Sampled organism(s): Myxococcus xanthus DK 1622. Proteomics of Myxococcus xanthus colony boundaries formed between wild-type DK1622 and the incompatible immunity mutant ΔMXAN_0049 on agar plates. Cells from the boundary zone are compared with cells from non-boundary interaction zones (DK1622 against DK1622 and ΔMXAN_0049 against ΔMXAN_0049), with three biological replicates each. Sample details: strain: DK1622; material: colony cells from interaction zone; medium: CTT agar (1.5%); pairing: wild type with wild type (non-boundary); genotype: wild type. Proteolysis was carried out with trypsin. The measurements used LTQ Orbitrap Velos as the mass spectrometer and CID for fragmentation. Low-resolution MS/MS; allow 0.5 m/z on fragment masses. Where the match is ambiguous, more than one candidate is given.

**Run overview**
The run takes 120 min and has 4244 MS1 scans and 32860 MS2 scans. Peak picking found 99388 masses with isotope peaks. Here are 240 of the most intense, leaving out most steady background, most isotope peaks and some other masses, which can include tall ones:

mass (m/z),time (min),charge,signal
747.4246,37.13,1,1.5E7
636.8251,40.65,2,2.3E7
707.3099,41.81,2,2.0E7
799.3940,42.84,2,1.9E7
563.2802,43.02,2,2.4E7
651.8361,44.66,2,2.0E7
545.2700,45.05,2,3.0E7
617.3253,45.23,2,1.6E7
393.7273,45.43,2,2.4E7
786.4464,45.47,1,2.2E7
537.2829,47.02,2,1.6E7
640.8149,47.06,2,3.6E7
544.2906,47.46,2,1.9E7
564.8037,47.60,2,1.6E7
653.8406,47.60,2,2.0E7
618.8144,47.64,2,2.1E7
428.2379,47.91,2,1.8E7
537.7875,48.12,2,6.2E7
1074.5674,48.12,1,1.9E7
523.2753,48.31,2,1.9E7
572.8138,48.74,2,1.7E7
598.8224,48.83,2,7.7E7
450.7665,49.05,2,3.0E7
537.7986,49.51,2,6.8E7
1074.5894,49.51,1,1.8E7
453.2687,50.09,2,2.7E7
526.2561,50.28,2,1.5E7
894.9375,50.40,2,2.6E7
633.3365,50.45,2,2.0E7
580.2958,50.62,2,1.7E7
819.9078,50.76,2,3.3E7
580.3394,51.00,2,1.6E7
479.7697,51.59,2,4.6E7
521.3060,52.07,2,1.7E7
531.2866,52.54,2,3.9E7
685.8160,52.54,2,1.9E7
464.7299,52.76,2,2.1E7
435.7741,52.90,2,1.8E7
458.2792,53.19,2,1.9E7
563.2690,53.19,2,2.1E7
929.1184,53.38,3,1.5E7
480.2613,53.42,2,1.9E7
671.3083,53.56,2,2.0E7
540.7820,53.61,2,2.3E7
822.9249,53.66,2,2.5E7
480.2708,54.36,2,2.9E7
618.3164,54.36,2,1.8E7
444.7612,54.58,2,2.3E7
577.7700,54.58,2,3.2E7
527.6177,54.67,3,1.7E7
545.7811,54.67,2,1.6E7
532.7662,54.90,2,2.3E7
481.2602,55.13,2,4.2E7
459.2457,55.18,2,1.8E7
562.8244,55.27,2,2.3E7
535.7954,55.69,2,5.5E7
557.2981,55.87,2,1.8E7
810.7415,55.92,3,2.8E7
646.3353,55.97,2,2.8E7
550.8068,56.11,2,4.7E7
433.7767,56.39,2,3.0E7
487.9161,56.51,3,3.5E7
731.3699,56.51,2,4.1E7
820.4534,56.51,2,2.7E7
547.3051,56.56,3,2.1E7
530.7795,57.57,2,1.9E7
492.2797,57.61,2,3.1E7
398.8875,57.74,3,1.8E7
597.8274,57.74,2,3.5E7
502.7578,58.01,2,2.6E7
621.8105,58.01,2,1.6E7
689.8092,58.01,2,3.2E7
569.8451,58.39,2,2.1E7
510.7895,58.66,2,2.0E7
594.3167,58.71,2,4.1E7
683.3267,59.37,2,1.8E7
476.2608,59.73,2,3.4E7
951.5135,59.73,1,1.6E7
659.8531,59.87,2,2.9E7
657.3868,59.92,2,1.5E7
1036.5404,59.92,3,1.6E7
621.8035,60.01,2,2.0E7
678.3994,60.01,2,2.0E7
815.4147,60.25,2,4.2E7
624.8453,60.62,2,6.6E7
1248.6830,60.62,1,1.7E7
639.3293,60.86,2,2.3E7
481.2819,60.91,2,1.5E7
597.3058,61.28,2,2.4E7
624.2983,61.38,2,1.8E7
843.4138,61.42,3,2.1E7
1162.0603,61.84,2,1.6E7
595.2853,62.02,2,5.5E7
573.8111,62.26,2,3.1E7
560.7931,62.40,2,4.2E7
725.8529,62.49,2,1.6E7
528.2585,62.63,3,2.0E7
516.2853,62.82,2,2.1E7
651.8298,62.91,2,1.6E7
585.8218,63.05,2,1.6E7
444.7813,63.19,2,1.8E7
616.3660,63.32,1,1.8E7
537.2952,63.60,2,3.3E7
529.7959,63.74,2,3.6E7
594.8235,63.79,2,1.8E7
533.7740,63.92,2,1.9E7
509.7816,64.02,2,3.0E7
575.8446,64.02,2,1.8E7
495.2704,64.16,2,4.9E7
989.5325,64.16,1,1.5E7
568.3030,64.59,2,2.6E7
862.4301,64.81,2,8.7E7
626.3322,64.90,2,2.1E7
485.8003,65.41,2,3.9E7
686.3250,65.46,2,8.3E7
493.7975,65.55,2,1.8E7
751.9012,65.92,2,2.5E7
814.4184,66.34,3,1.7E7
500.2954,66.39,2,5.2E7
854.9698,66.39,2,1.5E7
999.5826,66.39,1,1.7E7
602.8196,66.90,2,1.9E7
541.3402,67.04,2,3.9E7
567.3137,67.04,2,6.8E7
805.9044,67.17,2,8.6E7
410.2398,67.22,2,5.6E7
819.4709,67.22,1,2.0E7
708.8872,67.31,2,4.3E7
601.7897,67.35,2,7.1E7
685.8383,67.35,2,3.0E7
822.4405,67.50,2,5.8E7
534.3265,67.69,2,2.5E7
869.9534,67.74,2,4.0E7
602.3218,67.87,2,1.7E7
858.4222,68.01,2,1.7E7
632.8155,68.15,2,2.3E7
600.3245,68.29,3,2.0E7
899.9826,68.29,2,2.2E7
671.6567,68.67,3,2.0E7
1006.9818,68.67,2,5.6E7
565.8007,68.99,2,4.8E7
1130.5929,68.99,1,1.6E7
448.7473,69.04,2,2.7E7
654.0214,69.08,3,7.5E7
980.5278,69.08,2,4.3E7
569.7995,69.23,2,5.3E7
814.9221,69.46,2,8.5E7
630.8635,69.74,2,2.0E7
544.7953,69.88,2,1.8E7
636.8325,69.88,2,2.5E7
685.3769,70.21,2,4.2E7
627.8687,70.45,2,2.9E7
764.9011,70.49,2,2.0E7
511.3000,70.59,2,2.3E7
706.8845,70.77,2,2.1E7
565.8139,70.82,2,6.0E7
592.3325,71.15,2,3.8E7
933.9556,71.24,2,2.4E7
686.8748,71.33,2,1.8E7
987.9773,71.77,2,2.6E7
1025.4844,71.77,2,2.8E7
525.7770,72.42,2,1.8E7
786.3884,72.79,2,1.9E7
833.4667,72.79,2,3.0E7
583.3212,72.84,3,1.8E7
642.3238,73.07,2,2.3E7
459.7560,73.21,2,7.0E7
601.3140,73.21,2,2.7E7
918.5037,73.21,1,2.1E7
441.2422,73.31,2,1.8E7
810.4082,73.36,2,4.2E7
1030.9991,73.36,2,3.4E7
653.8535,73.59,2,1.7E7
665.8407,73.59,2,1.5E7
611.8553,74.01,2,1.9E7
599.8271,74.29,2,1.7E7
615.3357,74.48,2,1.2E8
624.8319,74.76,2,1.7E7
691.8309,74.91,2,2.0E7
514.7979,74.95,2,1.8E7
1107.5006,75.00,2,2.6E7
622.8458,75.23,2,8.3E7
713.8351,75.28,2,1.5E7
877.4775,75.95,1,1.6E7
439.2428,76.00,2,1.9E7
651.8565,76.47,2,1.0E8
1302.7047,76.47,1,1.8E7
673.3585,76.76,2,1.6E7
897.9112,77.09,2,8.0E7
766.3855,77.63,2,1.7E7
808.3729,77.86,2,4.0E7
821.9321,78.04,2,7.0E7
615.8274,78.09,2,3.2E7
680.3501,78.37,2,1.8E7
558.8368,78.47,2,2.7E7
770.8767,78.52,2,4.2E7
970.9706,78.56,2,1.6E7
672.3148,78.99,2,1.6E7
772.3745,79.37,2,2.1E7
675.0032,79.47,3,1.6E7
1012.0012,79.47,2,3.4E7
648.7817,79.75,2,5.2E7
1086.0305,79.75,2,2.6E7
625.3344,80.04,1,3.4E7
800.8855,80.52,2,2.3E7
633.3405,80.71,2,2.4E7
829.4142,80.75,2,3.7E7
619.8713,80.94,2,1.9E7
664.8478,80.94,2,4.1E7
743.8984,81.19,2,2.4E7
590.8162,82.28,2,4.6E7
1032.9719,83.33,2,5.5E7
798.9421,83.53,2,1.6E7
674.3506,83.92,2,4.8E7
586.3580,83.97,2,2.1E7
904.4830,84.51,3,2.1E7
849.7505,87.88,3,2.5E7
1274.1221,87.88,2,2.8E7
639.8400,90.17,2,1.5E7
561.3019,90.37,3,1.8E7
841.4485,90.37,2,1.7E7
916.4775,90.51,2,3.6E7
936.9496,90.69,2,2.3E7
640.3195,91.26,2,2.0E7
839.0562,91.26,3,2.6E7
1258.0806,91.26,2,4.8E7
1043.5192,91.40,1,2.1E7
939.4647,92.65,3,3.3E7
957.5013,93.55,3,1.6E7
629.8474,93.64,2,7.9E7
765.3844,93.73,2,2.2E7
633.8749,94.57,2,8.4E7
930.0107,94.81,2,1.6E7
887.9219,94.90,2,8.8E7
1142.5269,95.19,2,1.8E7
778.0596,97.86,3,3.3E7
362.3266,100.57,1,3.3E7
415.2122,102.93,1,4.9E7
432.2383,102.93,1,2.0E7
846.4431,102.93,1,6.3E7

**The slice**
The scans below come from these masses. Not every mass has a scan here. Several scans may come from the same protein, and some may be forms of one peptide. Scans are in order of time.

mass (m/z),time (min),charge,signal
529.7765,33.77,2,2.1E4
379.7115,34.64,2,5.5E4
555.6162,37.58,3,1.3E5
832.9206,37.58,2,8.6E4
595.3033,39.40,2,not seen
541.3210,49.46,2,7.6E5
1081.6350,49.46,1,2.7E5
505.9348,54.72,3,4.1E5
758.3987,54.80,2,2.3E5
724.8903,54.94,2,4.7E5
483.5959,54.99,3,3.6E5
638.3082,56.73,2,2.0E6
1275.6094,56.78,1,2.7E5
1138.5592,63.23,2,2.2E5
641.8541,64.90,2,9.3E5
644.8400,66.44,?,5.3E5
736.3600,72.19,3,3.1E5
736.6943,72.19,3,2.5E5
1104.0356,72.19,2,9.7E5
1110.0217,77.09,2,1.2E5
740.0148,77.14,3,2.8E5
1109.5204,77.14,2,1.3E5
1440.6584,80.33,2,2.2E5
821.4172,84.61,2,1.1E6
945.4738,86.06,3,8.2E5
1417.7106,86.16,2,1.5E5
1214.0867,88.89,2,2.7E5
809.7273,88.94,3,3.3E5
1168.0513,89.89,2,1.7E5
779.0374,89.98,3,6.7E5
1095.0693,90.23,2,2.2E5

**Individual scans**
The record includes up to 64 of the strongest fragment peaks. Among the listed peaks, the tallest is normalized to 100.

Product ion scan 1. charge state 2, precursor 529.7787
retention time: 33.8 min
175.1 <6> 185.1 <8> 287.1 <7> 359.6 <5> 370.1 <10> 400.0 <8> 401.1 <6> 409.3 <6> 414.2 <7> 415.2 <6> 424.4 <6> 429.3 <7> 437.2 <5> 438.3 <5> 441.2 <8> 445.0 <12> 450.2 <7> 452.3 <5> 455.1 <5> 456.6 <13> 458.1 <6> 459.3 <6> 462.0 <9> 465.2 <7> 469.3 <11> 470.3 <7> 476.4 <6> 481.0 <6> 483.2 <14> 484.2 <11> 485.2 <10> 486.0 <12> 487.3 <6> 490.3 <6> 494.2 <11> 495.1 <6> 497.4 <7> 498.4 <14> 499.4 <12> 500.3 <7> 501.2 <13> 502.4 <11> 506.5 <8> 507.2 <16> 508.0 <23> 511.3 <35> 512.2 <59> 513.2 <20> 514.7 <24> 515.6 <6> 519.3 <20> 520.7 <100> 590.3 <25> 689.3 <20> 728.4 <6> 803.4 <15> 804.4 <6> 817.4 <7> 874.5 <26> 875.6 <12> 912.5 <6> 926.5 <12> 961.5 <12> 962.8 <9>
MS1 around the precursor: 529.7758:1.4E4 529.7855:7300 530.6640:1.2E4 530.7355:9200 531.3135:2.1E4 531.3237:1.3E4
Top candidate: VAAQVADSAAR
Chance of being right: 90%
Fragment annotation: {"parent-H2O++": 520.7, "y6": 590.3, "y5": 519.3, "y7": 689.3, "y5-H2O": 501.2, "y9++": 445.0, "b5": 469.3, "b4": 370.1, "y8": 817.4, "y8++": 409.3, "y1": 175.1, "b5-NH3": 452.3}

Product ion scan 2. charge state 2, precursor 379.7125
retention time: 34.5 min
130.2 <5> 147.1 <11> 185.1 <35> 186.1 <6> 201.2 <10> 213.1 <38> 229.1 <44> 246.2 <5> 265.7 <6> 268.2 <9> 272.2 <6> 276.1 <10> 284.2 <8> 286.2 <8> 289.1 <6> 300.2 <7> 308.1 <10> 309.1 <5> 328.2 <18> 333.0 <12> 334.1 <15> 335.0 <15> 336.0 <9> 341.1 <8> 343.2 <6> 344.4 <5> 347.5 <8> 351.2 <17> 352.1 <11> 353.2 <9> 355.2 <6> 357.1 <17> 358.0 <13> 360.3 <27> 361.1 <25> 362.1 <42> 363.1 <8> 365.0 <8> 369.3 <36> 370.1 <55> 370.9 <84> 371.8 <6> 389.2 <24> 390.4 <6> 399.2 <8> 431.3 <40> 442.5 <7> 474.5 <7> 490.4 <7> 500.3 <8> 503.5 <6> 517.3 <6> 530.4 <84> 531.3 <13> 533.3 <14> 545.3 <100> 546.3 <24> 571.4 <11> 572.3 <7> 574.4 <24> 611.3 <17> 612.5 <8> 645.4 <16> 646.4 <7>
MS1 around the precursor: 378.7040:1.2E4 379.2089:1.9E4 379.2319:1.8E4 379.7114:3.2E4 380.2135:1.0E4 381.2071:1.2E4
Top candidate: IDVAANR
Chance of being right: 98%
Fragment annotation: {"parent-H2O++": 370.9, "y5": 530.4, "b2": 229.1, "y4": 431.3, "y3": 360.3, "b3": 328.2, "y6": 645.4, "y5 13C": 531.3, "a2": 201.2, "b4": 399.2, "a3": 300.2, "y6 13C": 646.4, "y5++": 265.7, "y3-NH3": 343.2, "y2": 289.1, "y2-NH3": 272.2}

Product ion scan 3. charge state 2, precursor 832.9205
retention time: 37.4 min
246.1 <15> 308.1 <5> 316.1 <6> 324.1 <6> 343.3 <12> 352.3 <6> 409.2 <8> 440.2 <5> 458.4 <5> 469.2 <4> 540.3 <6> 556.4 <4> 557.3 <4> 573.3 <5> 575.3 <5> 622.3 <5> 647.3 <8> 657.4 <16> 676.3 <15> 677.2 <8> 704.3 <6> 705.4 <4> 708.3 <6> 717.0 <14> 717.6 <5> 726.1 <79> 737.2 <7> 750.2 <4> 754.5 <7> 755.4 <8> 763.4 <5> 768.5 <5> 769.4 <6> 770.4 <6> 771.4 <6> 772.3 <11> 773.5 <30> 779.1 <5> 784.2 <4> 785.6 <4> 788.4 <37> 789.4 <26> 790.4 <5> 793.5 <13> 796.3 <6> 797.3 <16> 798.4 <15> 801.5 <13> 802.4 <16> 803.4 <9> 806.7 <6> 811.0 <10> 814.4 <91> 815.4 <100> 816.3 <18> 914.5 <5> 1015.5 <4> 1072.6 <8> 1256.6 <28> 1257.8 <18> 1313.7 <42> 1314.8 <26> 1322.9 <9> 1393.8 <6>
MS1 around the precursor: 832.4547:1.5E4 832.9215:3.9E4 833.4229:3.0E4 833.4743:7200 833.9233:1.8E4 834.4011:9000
Top candidate: LTHGPSGTVNQTEAPR
Chance of being right: 99%
Fragment annotation: {"y7": 815.4, "y14++": 726.1, "y13": 1313.7, "y12": 1256.6, "y13 13C": 1314.8, "y12 13C": 1257.8, "y7 13C": 816.3, "y13++": 657.4, "y14-H2O++": 717.0, "y3": 343.3, "y10": 1072.6, "b4": 409.2, "b3": 352.3, "y5": 573.3, "y8": 914.5, "a7": 622.3, "b6-H2O": 575.3, "y5-NH3": 556.4, "y9": 1015.5}

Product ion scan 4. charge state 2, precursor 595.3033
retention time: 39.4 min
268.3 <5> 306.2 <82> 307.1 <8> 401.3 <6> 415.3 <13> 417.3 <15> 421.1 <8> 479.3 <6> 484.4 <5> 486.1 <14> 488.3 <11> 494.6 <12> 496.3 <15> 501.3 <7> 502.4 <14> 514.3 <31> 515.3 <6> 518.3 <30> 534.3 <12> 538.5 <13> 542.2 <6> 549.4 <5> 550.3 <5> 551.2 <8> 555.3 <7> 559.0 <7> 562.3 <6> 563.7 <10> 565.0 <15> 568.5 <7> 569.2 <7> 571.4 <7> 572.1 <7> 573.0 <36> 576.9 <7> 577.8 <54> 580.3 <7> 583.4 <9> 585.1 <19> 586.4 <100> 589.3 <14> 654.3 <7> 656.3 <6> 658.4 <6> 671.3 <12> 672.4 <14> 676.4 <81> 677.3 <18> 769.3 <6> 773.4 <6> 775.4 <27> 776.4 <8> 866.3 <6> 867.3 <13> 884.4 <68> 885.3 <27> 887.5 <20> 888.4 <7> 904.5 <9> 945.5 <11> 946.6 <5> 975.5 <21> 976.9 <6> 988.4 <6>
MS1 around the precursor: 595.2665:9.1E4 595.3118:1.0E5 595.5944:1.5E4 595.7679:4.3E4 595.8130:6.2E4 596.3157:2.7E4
Top candidate: LTAEVSATNQR
Chance of being right: 90%
Fragment annotation: {"parent-H2O++": 586.4, "y6": 676.4, "b5": 514.3, "y4": 518.3, "y7": 775.4, "y9": 975.5, "b9": 887.5, "y6 13C": 677.3, "b5-H2O": 496.3, "y3": 417.3, "y5": 589.3, "b7": 672.4, "b4": 415.3, "y9++": 488.3, "y8": 904.5, "b6-H2O": 583.4, "y7 13C": 776.4, "y5-H2O": 571.4, "y4-NH3": 501.3, "b9 13C": 888.4, "b7-H2O": 654.3, "b5 13C": 515.3, "y6-H2O": 658.4, "b8": 773.4, "b3-H2O": 268.3}

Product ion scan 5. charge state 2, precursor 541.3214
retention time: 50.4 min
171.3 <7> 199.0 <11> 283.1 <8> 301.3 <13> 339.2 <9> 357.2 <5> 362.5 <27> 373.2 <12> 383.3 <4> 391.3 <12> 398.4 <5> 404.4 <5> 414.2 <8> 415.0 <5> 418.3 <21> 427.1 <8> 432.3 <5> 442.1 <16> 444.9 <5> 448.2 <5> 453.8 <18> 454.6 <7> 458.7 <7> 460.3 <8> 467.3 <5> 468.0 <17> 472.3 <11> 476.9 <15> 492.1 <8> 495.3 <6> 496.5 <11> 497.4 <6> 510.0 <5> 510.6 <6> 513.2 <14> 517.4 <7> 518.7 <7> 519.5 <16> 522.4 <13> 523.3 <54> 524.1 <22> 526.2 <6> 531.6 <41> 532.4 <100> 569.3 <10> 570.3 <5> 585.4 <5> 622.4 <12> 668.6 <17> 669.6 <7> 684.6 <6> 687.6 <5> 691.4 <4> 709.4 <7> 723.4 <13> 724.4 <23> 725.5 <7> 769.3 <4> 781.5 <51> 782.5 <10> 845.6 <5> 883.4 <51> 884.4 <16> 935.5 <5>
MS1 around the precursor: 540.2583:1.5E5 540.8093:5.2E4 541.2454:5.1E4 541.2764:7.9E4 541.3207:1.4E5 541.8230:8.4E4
Top candidate: VSNLVSVHVK
Chance of being right: 99%
Fragment annotation: {"parent-H2O++": 532.4, "y7": 781.5, "y6": 668.6, "b5": 513.2, "b3": 301.3, "y7++": 391.3, "y7 13C": 782.5, "y5": 569.3, "b4": 414.2, "b3-H2O": 283.1, "y6 13C": 669.6, "b5-H2O": 495.3, "b9": 935.5, "y3": 383.3}

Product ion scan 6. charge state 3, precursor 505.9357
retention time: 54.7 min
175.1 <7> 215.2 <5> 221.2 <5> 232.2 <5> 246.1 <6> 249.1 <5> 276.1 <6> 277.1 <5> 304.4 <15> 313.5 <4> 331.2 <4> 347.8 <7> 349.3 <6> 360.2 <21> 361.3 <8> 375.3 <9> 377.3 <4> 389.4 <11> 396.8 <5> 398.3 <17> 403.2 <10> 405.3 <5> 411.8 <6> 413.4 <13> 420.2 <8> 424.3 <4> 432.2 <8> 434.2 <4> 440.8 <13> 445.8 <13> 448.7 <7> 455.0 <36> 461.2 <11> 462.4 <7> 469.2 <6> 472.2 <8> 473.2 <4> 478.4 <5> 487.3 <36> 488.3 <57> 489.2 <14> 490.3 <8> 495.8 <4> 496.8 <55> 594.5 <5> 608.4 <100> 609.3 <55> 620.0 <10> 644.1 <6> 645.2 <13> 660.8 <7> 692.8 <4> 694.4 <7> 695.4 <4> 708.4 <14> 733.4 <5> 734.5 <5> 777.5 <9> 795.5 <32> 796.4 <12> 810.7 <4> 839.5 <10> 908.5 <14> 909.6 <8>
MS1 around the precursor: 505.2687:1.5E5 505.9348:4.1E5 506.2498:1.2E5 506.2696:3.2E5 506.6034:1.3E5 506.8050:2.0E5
Top candidate: PVRPEDTITFQGR
Chance of being right: 99%
Fragment annotation: {"y5": 608.4, "b8++": 455.0, "b7": 795.5, "y3": 360.2, "b7++": 398.3, "b8": 908.5, "y11+++": 440.8, "b8-H2O++": 445.8, "b7 13C": 796.4, "b7-H2O++": 389.4, "b7-H2O": 777.5, "b8 13C": 909.6, "b6": 694.4, "y1": 175.1, "b6++": 347.8, "y7++": 411.8, "y2-NH3": 215.2, "y2": 232.2}

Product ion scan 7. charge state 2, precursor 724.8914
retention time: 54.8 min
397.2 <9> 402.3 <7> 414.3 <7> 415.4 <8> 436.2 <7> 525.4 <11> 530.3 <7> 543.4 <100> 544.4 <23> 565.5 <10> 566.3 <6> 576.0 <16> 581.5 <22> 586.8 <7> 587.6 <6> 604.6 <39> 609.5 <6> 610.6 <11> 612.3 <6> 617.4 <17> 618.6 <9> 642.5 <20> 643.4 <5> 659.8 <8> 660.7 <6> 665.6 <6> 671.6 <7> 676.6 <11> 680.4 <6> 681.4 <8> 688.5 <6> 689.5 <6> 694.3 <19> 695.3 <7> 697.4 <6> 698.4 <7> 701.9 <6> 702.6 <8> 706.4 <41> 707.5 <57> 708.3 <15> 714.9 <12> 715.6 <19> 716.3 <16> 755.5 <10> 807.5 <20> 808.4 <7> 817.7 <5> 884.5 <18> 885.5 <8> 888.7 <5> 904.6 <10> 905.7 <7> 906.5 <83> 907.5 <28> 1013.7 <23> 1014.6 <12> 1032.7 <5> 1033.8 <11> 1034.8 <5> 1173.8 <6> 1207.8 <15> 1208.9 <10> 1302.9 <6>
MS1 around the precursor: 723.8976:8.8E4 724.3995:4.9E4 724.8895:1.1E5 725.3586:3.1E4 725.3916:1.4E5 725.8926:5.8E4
Top candidate: LQGHEEIVPGLEK
Chance of being right: 99%
Fragment annotation: {"y5": 543.4, "b8": 906.5, "y11++": 604.6, "b8 13C": 907.5, "y9": 1013.7, "y5 13C": 544.4, "y6": 642.5, "b7": 807.5, "b6": 694.3, "y8": 884.5, "parent-H2O++": 716.3, "y10++": 576.0, "y11": 1207.8, "y9 13C": 1014.6, "y5-H2O": 525.4, "y11 13C": 1208.9, "b5": 565.5, "y7": 755.5, "y8 13C": 885.5, "b4": 436.2, "b6 13C": 695.3, "b7 13C": 808.4, "b11": 1173.8, "y6 13C": 643.4}

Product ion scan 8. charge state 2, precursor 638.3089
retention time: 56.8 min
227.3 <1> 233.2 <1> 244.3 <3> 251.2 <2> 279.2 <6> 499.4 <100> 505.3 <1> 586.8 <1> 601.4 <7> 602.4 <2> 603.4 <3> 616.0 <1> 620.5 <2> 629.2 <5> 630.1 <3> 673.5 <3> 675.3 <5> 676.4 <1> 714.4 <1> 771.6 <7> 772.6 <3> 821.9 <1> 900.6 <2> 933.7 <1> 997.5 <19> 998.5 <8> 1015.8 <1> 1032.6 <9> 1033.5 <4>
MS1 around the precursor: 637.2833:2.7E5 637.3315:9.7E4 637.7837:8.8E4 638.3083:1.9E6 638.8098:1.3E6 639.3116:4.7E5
Top candidate: YDPEGIEEVPK
Chance of being right: 99%
Fragment annotation: {"y9++": 499.4, "y9": 997.5, "b9": 1032.6, "y9 13C": 998.5, "y7": 771.6, "y5": 601.4, "b2": 279.2, "b6": 675.3, "b9 13C": 1033.5, "y2": 244.3, "y7 13C": 772.6, "a2": 251.2, "y5 13C": 602.4, "b6 13C": 676.4}

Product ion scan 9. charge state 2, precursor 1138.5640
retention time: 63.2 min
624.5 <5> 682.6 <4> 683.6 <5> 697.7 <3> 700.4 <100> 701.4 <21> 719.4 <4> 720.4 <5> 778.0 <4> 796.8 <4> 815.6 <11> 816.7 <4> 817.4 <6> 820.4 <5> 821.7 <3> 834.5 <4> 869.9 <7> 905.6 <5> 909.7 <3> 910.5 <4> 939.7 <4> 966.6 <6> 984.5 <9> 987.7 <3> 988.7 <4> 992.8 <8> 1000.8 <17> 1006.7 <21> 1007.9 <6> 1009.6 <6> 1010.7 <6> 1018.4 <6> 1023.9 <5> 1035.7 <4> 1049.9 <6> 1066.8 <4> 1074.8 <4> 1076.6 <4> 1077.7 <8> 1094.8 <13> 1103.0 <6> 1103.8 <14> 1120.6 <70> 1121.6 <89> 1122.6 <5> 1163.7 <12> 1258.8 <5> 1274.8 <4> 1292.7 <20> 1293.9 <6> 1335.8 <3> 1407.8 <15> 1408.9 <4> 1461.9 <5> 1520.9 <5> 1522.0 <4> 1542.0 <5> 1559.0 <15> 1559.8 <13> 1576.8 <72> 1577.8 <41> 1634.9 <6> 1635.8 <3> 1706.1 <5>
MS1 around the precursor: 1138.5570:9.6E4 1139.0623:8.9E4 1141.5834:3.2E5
Top candidate: AGLGTGGGANLDEYGKDPSLVER
Chance of being right: 99%
Fragment annotation: {"y6": 700.4, "b17": 1576.8, "b17 13C": 1577.8, "y6 13C": 701.4, "y11": 1292.7, "y9": 1000.8, "y12": 1407.8, "b17-H2O": 1559.0, "y10": 1163.7, "y7": 815.6, "b12": 984.5, "b12-H2O": 966.6, "y11 13C": 1293.9, "y14": 1634.9, "y15": 1706.1, "b9-H2O": 624.5, "b16": 1461.9, "y6-NH3": 683.6, "b14-H2O": 1258.8, "y13": 1520.9, "y12 13C": 1408.9, "y13 13C": 1522.0, "y11-H2O": 1274.8, "y6-H2O": 682.6, "y21++": 1074.8, "y7 13C": 816.7, "y14 13C": 1635.8}

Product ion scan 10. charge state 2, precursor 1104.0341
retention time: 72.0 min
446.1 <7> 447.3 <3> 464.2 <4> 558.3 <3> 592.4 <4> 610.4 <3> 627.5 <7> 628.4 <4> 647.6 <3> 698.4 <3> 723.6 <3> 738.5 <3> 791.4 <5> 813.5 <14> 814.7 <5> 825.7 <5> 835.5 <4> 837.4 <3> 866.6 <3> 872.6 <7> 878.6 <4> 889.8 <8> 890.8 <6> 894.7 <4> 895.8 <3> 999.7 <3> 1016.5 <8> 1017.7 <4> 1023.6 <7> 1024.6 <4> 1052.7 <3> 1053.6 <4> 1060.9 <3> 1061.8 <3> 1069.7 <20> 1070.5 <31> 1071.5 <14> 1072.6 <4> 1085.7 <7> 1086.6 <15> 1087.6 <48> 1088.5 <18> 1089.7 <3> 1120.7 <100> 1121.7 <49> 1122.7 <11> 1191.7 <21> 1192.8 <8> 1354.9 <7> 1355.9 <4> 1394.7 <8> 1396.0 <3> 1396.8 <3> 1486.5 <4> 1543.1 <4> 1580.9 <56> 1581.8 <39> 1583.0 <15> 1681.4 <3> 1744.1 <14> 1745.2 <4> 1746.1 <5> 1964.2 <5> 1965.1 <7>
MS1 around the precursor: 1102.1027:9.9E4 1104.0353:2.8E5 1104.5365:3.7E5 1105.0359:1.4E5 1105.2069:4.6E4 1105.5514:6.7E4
Top candidate: NYSVYPEYAPPLPNQTEPK
Chance of being right: 90%
Fragment annotation: {"y10": 1120.7, "y14": 1580.9, "y10 13C": 1121.7, "b9": 1087.6, "y14 13C": 1581.8, "b9-NH3": 1070.5, "y11": 1191.7, "b9 13C": 1088.5, "y15": 1744.1, "y7": 813.5, "b9-NH3 13C": 1071.5, "b8": 1016.5, "y11 13C": 1192.8, "b12": 1394.7, "y9": 1023.6, "y15++": 872.6, "y12": 1354.9, "b5": 627.5, "b7-H2O": 835.5, "y15 13C": 1745.2, "y9 13C": 1024.6, "b4": 464.2, "y12 13C": 1355.9, "y6-H2O": 698.4, "b5-NH3": 610.4}

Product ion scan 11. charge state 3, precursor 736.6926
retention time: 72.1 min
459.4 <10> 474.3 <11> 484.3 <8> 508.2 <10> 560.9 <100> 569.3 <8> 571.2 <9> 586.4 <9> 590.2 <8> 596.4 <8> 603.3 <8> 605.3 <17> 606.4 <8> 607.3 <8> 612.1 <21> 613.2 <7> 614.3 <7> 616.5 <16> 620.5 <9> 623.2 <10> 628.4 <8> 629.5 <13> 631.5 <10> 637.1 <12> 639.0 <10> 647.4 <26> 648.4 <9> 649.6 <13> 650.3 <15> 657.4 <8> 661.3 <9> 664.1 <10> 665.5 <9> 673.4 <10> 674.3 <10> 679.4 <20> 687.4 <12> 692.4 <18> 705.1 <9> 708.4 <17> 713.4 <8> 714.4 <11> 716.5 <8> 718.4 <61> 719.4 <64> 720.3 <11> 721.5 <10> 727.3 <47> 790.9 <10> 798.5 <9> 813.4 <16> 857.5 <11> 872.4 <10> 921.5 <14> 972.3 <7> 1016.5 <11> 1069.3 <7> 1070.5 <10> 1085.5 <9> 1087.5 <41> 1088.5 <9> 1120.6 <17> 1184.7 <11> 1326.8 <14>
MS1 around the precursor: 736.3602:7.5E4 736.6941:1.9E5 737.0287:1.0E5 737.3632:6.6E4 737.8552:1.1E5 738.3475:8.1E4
Top candidate: NYSVYPEYAPPLPNQTEPK isolated at M+1
Chance of being right: 98%
Fragment annotation: {"y10++": 560.9, "b9": 1087.5, "y10": 1120.6, "y7": 813.4, "y4": 474.3, "b10": 1184.7, "b8": 1016.5, "y14++": 790.9, "y15++": 872.4, "b9 13C": 1088.5, "y6": 716.5, "y11++": 596.4}

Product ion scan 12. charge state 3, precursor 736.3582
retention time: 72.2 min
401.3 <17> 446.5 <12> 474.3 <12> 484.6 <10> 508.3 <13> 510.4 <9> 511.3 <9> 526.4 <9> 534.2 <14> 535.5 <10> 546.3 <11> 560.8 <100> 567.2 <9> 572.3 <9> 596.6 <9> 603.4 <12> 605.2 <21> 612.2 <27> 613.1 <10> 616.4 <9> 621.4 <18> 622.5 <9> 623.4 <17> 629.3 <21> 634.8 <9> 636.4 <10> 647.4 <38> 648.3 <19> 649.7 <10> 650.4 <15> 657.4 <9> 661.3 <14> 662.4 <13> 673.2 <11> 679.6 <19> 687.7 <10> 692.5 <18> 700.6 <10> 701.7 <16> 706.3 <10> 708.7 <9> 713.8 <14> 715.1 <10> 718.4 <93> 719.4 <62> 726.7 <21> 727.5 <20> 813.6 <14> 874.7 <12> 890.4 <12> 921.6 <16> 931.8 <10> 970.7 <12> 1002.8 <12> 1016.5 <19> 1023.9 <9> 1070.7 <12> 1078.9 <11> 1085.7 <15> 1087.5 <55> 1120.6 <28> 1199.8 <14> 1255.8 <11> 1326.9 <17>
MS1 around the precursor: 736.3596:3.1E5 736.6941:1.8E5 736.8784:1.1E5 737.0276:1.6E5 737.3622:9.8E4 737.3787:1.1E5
The same neutral mass as scan 10, in a different charge state and at about the same time. The peaks in common include that scan's b8, b9, y7 and y10.
Top candidate: NYSVYPEYAPPLPNQTEPK
Chance of being right: 90%
Fragment annotation: {"y10++": 560.8, "b9": 1087.5, "y10": 1120.6, "b8": 1016.5, "y7": 813.6, "y4": 474.3, "b6-H2O": 706.3, "y11++": 596.6}

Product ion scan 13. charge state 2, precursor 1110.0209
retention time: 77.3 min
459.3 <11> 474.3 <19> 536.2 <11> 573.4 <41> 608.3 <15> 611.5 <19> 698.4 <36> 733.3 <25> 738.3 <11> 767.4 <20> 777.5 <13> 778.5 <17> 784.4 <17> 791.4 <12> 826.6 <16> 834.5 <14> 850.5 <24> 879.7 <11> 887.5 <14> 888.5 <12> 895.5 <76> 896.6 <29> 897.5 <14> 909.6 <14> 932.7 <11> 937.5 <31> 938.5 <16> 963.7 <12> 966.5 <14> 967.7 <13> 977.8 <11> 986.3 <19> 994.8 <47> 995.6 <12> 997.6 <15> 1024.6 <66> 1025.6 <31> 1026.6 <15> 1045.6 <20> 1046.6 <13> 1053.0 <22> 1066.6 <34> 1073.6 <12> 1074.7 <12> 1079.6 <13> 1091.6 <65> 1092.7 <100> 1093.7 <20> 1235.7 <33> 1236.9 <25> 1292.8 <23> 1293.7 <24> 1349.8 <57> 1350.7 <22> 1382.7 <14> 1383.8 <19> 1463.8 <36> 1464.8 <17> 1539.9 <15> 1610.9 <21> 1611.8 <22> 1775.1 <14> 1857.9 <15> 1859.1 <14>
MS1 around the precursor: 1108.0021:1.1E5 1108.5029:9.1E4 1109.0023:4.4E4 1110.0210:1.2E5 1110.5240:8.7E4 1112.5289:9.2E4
Top candidate: DDTLYFNGGPNPTQSHLWR isolated at M+1
Chance of being right: 85%
Competing matches: DDTLYFN(+0.98)GGPNPTQSHLWR - 15%
A deamidated peptide is hard to tell from a heavier isotope of the unmodified one.
Fragment annotation, assuming the first: {"y8": 1024.6, "y12": 1349.8, "y17++": 994.8, "y5": 698.4, "y13": 1463.8, "y10": 1235.7, "y8 13C": 1025.6, "y11": 1292.8, "y14 13C": 1611.8, "y12 13C": 1350.7, "y14": 1610.9, "y4": 611.5, "y3": 474.3, "y13 13C": 1464.8, "y6": 826.6, "b17": 1857.9, "b5": 608.3, "y15++": 887.5, "b9-NH3": 966.5}

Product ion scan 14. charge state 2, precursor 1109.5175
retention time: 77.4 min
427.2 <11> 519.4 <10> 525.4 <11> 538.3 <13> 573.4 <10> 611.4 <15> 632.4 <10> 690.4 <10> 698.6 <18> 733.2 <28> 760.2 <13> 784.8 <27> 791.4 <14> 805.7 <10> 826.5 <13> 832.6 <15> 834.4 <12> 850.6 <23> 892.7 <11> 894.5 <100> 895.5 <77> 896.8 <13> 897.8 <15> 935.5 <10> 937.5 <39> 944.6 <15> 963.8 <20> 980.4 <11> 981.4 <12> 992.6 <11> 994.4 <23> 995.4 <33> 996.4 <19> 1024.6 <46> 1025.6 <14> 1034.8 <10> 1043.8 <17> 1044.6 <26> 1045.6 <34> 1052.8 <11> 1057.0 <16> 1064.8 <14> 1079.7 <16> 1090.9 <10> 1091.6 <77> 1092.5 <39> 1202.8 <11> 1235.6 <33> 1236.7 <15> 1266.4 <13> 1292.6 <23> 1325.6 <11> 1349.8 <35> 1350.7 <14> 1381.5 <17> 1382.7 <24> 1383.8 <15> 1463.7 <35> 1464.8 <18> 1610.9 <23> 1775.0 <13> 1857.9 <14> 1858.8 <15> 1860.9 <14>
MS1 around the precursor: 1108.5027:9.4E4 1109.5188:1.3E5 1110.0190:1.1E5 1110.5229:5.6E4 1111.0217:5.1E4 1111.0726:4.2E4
Top candidate: DDTLYFNGGPNPTQSHLWR
Chance of being right: 99%
Fragment annotation: {"y8": 1024.6, "y13": 1463.7, "y12": 1349.8, "y10": 1235.6, "y11": 1292.6, "y14": 1610.9, "y5": 698.6, "y13 13C": 1464.8, "y4": 611.4, "b17 13C": 1858.8, "y10 13C": 1236.7, "b17": 1857.9, "y12 13C": 1350.7, "y8 13C": 1025.6, "y6": 826.5, "b4-H2O": 427.2}

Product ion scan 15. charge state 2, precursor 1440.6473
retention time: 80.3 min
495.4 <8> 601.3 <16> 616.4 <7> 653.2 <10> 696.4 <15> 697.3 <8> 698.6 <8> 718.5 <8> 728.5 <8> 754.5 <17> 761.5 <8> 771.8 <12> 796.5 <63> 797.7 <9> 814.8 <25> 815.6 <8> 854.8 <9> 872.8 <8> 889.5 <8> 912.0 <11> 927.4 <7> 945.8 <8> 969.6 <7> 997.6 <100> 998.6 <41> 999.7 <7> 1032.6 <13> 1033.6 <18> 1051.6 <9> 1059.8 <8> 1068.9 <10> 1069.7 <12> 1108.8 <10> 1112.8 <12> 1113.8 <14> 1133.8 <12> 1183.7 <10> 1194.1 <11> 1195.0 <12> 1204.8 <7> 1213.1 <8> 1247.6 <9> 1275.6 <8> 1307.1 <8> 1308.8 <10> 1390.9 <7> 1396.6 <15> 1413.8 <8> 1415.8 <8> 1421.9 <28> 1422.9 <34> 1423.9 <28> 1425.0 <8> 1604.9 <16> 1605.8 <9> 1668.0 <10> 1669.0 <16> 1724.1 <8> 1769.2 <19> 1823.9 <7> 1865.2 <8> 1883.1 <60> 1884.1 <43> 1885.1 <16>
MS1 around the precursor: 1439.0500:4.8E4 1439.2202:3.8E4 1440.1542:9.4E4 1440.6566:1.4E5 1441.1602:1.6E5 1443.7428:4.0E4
Top candidate: GDTLQ(+0.98)VTVGPDEGYGDYDPEGIEEVPK
Chance of being right: 30%
Competing matches: GDTLQVTVGPDEGYGDYDPEGIEEVPK isolated at M+1 - 15%
A deamidated peptide is hard to tell from a heavier isotope of the unmodified one.
Fragment annotation, assuming the first: {"y9": 997.6, "y9 13C": 998.6, "b17": 1769.2, "y19++": 1033.6, "y5": 601.3, "y10": 1112.8, "y21++": 1133.8, "y7": 771.8, "y15": 1668.0, "b9-H2O": 854.8, "b9": 872.8, "b14-H2O": 1415.8, "y12": 1390.9, "b10": 969.6}

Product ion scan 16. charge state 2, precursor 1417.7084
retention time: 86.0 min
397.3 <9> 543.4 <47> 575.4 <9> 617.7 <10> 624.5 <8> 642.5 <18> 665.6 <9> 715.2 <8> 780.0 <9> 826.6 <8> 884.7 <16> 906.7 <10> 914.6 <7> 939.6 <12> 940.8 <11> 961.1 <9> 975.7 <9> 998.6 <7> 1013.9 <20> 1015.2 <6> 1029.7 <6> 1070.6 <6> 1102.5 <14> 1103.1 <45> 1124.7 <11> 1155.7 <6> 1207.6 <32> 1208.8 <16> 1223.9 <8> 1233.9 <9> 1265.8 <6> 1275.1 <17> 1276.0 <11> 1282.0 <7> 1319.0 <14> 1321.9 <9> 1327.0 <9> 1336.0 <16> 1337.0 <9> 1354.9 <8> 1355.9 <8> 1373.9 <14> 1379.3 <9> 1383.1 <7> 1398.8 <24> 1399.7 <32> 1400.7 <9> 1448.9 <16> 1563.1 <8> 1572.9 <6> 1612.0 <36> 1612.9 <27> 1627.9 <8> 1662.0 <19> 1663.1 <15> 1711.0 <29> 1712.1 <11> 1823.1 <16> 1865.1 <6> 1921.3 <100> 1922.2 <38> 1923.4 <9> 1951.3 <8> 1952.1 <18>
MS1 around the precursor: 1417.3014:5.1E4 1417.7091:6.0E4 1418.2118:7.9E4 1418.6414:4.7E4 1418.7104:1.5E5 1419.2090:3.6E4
Compared with scan 7, this peptide measures about 1385.63 Da heavier. The peaks in common include that scan's y5, y6, y8 and y11. Moved by the same mass: that scan's b5 to 1951.3 (b18 here).
Top candidate: AVDESEPGEPLVYLQGHEEIVPGLEK
Chance of being right: 90%
Fragment annotation: {"y17": 1921.3, "y5": 543.4, "y17 13C": 1922.2, "y14": 1612.0, "y11": 1207.6, "y15": 1711.0, "y14 13C": 1612.9, "y6": 642.5, "y23++": 1275.1, "y13": 1448.9, "y11 13C": 1208.8, "y12 or b25-H2O++": 1336.0, "y8": 884.7, "b11": 1124.7, "y15 13C": 1712.1, "b4-H2O": 397.3, "y17++": 961.1, "b18": 1951.3, "y6-H2O": 624.5, "b15": 1627.9, "b9": 914.6}

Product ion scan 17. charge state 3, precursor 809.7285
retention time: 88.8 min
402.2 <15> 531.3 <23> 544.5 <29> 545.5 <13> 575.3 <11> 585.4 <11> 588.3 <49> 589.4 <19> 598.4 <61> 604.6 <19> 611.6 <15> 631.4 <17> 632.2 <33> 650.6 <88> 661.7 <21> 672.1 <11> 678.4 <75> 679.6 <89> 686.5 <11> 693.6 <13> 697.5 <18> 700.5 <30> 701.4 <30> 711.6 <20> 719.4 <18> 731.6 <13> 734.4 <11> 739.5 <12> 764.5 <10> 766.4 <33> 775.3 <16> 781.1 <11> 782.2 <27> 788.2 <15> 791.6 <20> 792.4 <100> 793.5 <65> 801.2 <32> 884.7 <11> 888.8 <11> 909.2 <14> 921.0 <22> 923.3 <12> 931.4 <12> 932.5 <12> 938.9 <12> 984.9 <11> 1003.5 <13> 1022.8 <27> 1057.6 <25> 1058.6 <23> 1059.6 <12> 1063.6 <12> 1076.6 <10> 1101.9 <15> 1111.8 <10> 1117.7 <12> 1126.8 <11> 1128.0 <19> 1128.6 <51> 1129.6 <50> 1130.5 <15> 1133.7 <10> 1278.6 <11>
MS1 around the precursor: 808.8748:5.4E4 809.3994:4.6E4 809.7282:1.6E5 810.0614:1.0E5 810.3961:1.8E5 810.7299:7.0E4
Top candidate: FGEPIGVEDLAPEAADDLGEVQR
Chance of being right: 90%
Fragment annotation: {"y12++": 650.6, "b11": 1128.6, "y5": 588.3, "b7": 700.5, "y6": 701.4, "b10": 1057.6, "y4": 531.3, "y5 13C": 589.4, "y3": 402.2, "y8": 931.4}

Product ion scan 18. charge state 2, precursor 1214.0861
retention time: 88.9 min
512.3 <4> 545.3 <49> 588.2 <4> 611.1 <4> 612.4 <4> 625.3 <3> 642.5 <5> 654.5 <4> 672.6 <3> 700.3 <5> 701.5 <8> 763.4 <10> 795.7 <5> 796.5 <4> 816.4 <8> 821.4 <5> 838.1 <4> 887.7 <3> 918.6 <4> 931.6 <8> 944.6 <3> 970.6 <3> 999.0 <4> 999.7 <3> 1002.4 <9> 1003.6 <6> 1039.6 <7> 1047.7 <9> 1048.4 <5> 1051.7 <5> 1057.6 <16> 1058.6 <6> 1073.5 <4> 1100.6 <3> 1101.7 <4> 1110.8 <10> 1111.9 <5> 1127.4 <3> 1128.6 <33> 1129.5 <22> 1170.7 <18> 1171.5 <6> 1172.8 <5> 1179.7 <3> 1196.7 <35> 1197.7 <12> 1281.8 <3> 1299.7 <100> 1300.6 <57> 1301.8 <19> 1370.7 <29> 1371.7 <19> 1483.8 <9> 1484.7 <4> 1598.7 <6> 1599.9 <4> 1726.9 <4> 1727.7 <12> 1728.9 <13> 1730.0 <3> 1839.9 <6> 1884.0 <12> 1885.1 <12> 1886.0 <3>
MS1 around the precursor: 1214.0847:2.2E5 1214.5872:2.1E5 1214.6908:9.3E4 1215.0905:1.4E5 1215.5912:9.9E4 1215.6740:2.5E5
The same neutral mass as scan 17, in a different charge state and at about the same time. The peaks in common include that scan's b10, b11, y6 and y8.
Top candidate: FGEPIGVEDLAPEAADDLGEVQR
Chance of being right: 99%
Fragment annotation: {"y12": 1299.7, "y12 13C": 1300.6, "b11": 1128.6, "y13": 1370.7, "b11 13C": 1129.5, "y13 13C": 1371.7, "b10": 1057.6, "y16 13C": 1728.9, "y18 13C": 1885.1, "y18": 1884.0, "y16": 1727.7, "y14": 1483.8, "y20++": 1047.7, "y9": 1002.4, "y6": 701.5, "y8": 931.6, "y7": 816.4, "b10-H2O": 1039.6, "y15": 1598.7, "y9 13C": 1003.6, "b10 13C": 1058.6, "b18": 1839.9, "y19++": 999.0, "y15 13C": 1599.9, "y14 13C": 1484.7, "y10": 1073.5, "b17": 1726.9, "b9": 944.6, "y12-H2O": 1281.8, "a11": 1100.6}

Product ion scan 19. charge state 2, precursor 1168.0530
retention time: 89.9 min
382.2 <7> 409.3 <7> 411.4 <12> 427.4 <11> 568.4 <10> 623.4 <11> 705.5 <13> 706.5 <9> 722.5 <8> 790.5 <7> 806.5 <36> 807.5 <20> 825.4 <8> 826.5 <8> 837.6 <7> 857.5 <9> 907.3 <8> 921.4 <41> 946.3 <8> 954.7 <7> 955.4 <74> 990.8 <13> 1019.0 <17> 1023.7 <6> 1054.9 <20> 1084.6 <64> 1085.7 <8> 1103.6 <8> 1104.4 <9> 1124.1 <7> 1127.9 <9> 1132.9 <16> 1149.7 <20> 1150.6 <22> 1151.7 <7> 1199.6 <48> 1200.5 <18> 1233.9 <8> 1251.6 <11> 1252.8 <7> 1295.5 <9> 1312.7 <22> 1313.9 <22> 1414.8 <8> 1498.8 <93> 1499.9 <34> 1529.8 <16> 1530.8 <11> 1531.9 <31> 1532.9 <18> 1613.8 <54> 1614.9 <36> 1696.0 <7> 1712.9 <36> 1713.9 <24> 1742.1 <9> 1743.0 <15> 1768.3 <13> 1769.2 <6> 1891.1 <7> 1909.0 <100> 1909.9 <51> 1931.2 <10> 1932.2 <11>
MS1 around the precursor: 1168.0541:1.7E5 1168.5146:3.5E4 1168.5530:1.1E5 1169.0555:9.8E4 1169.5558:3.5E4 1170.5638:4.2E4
Top candidate: AGVAGAPVVDWLDYDTHYTER
Chance of being right: 99%
Fragment annotation: {"y15": 1909.0, "y11": 1498.8, "y15++": 955.4, "y8": 1084.6, "y12": 1613.8, "y15 13C": 1909.9, "y9": 1199.6, "y7": 921.4, "y6": 806.5, "y12 13C": 1614.9, "y13": 1712.9, "y11 13C": 1499.9, "y13 13C": 1713.9, "y10": 1312.7, "y10 13C": 1313.9, "y9 13C": 1200.5, "y17++": 1019.0, "y20++": 1132.9, "b15": 1529.8, "y16++": 990.8, "y5 or b9-NH3": 705.5, "b8": 623.4, "b13": 1251.6, "b6": 427.4, "b15 13C": 1530.8, "y4": 568.4, "y19++": 1104.4, "b9": 722.5, "y8 13C": 1085.7, "b14": 1414.8, "b10": 837.6, "y15-H2O": 1891.1, "b6-H2O": 409.3, "b11": 1023.7}

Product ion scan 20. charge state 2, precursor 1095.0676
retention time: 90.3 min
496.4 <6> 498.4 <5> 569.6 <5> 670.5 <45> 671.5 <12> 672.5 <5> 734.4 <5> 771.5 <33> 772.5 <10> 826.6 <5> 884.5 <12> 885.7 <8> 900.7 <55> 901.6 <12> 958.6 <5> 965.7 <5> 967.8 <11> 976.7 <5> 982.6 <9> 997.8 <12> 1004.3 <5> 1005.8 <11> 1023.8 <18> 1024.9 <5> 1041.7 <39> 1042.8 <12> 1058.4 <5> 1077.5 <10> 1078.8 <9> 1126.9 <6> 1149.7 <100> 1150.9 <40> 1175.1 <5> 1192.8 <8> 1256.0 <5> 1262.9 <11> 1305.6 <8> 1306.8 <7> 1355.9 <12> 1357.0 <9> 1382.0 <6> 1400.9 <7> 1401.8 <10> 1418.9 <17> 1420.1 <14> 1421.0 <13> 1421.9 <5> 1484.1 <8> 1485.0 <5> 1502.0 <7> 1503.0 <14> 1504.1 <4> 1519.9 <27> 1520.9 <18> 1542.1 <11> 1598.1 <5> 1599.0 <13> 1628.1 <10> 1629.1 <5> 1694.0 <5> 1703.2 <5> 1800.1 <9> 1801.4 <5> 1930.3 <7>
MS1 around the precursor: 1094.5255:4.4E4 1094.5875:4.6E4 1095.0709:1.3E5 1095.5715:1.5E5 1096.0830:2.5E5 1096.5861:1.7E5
Top candidate: AFDVESGQTQELLTPEAILK
Chance of being right: 90%
Fragment annotation: {"y6": 670.5, "y7": 771.5, "b14": 1519.9, "b14 13C": 1520.9, "b13": 1418.9, "b13 13C": 1420.1, "y8": 884.5, "y6 13C": 671.5, "y9": 997.8, "y12": 1355.9, "b13-NH3": 1401.8, "y7 13C": 772.5, "y15": 1628.1, "y12 13C": 1357.0, "b12": 1305.6, "y8 13C": 885.7, "y13": 1484.1, "y15 13C": 1629.1, "y13 13C": 1485.0}

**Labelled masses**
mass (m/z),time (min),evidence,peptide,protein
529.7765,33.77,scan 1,VAAQVADSAAR,Acyltransferase (Q1D566)
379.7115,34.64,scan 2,IDVAANR,"Peptidase, S9B (Dipeptidyl peptidase IV) subfamily (Q1CZK0)"
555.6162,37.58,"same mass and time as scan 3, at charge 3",LTHGPSGTVNQTEAPR,OsmC/Ohr family protein (Q1D8R6)
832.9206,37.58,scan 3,LTHGPSGTVNQTEAPR,OsmC/Ohr family protein (Q1D8R6)
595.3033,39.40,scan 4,LTAEVSATNQR,MaoC domain protein (Q1D7Z5)
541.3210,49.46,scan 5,VSNLVSVHVK,28 kDa outer membrane protein (Q1CWA7)
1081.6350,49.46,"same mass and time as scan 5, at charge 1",VSNLVSVHVK,28 kDa outer membrane protein (Q1CWA7)
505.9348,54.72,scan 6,PVRPEDTITFQGR,MaoC domain protein (Q1D7Z5)
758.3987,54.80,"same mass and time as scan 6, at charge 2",PVRPEDTITFQGR,MaoC domain protein (Q1D7Z5)
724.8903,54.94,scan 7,LQGHEEIVPGLEK,Peptidyl-prolyl cis-trans isomerase (A0AAE6KWD1)
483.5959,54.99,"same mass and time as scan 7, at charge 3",LQGHEEIVPGLEK,Peptidyl-prolyl cis-trans isomerase (A0AAE6KWD1)
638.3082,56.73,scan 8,YDPEGIEEVPK,Peptidyl-prolyl cis-trans isomerase (A0AAE6KWD1)
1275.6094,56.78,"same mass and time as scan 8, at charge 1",YDPEGIEEVPK,Peptidyl-prolyl cis-trans isomerase (A0AAE6KWD1)
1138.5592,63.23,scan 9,AGLGTGGGANLDEYGKDPSLVER,Acyltransferase (Q1D566)
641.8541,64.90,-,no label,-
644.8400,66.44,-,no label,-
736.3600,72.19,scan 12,NYSVYPEYAPPLPNQTEPK,28 kDa outer membrane protein (Q1CWA7)
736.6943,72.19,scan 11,NYSVYPEYAPPLPNQTEPK isolated at M+1,28 kDa outer membrane protein (Q1CWA7)
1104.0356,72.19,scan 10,NYSVYPEYAPPLPNQTEPK,28 kDa outer membrane protein (Q1CWA7)
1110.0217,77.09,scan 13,DDTLYFNGGPNPTQSHLWR isolated at M+1,"Peptidase, S9B (Dipeptidyl peptidase IV) subfamily (Q1CZK0)"
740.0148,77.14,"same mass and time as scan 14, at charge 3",DDTLYFNGGPNPTQSHLWR,"Peptidase, S9B (Dipeptidyl peptidase IV) subfamily (Q1CZK0)"
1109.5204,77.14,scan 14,DDTLYFNGGPNPTQSHLWR,"Peptidase, S9B (Dipeptidyl peptidase IV) subfamily (Q1CZK0)"
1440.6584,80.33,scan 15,GDTLQ(+0.98)VTVGPDEGYGDYDPEGIEEVPK (only a guess),"Peptidyl-prolyl cis-trans isomerase (A0AAE6KWD1), if the peptide is right"
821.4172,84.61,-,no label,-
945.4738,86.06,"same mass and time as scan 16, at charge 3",AVDESEPGEPLVYLQGHEEIVPGLEK,Peptidyl-prolyl cis-trans isomerase (A0AAE6KWD1)
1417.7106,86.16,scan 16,AVDESEPGEPLVYLQGHEEIVPGLEK,Peptidyl-prolyl cis-trans isomerase (A0AAE6KWD1)
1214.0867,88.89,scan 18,FGEPIGVEDLAPEAADDLGEVQR,Acyltransferase (Q1D566)
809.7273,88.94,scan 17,FGEPIGVEDLAPEAADDLGEVQR,Acyltransferase (Q1D566)
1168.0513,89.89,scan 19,AGVAGAPVVDWLDYDTHYTER,"Peptidase, S9B (Dipeptidyl peptidase IV) subfamily (Q1CZK0)"
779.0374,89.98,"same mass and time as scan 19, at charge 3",AGVAGAPVVDWLDYDTHYTER,"Peptidase, S9B (Dipeptidyl peptidase IV) subfamily (Q1CZK0)"
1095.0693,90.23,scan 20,AFDVESGQTQELLTPEAILK,"Peptidase, S9B (Dipeptidyl peptidase IV) subfamily (Q1CZK0)"

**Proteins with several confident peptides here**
- Scans 1, 9, 17 and 18: 3 peptides of Acyltransferase (MXAN_4028, Q1D566). These scans cover residues 172-182, 318-340 and 525-547 of its 573 residues.
- Scans 2, 13, 14, 19 and 20: 4 peptides of Peptidase, S9B (Dipeptidyl peptidase IV) subfamily (MXAN_6038, Q1CZK0). These scans cover residues 79-98, 184-190, 400-418 and 621-641 of its 734 residues.
- Scans 4 and 6: 2 peptides of MaoC domain protein (MXAN_3019, Q1D7Z5). These scans cover residues 85-97 and 106-116 of its 131 residues.
- Scans 5, 10, 11 and 12: 2 peptides of 28 kDa outer membrane protein (MXAN_7203, Q1CWA7). These scans cover residues 102-120 and 126-135 of its 248 residues.
- Scans 7, 8 and 16: 3 peptides of Peptidyl-prolyl cis-trans isomerase (BHS09_18915, A0AAE6KWD1). These scans cover residues 22-47 and 71-81 of its 160 residues. Scan 15 may belong here too.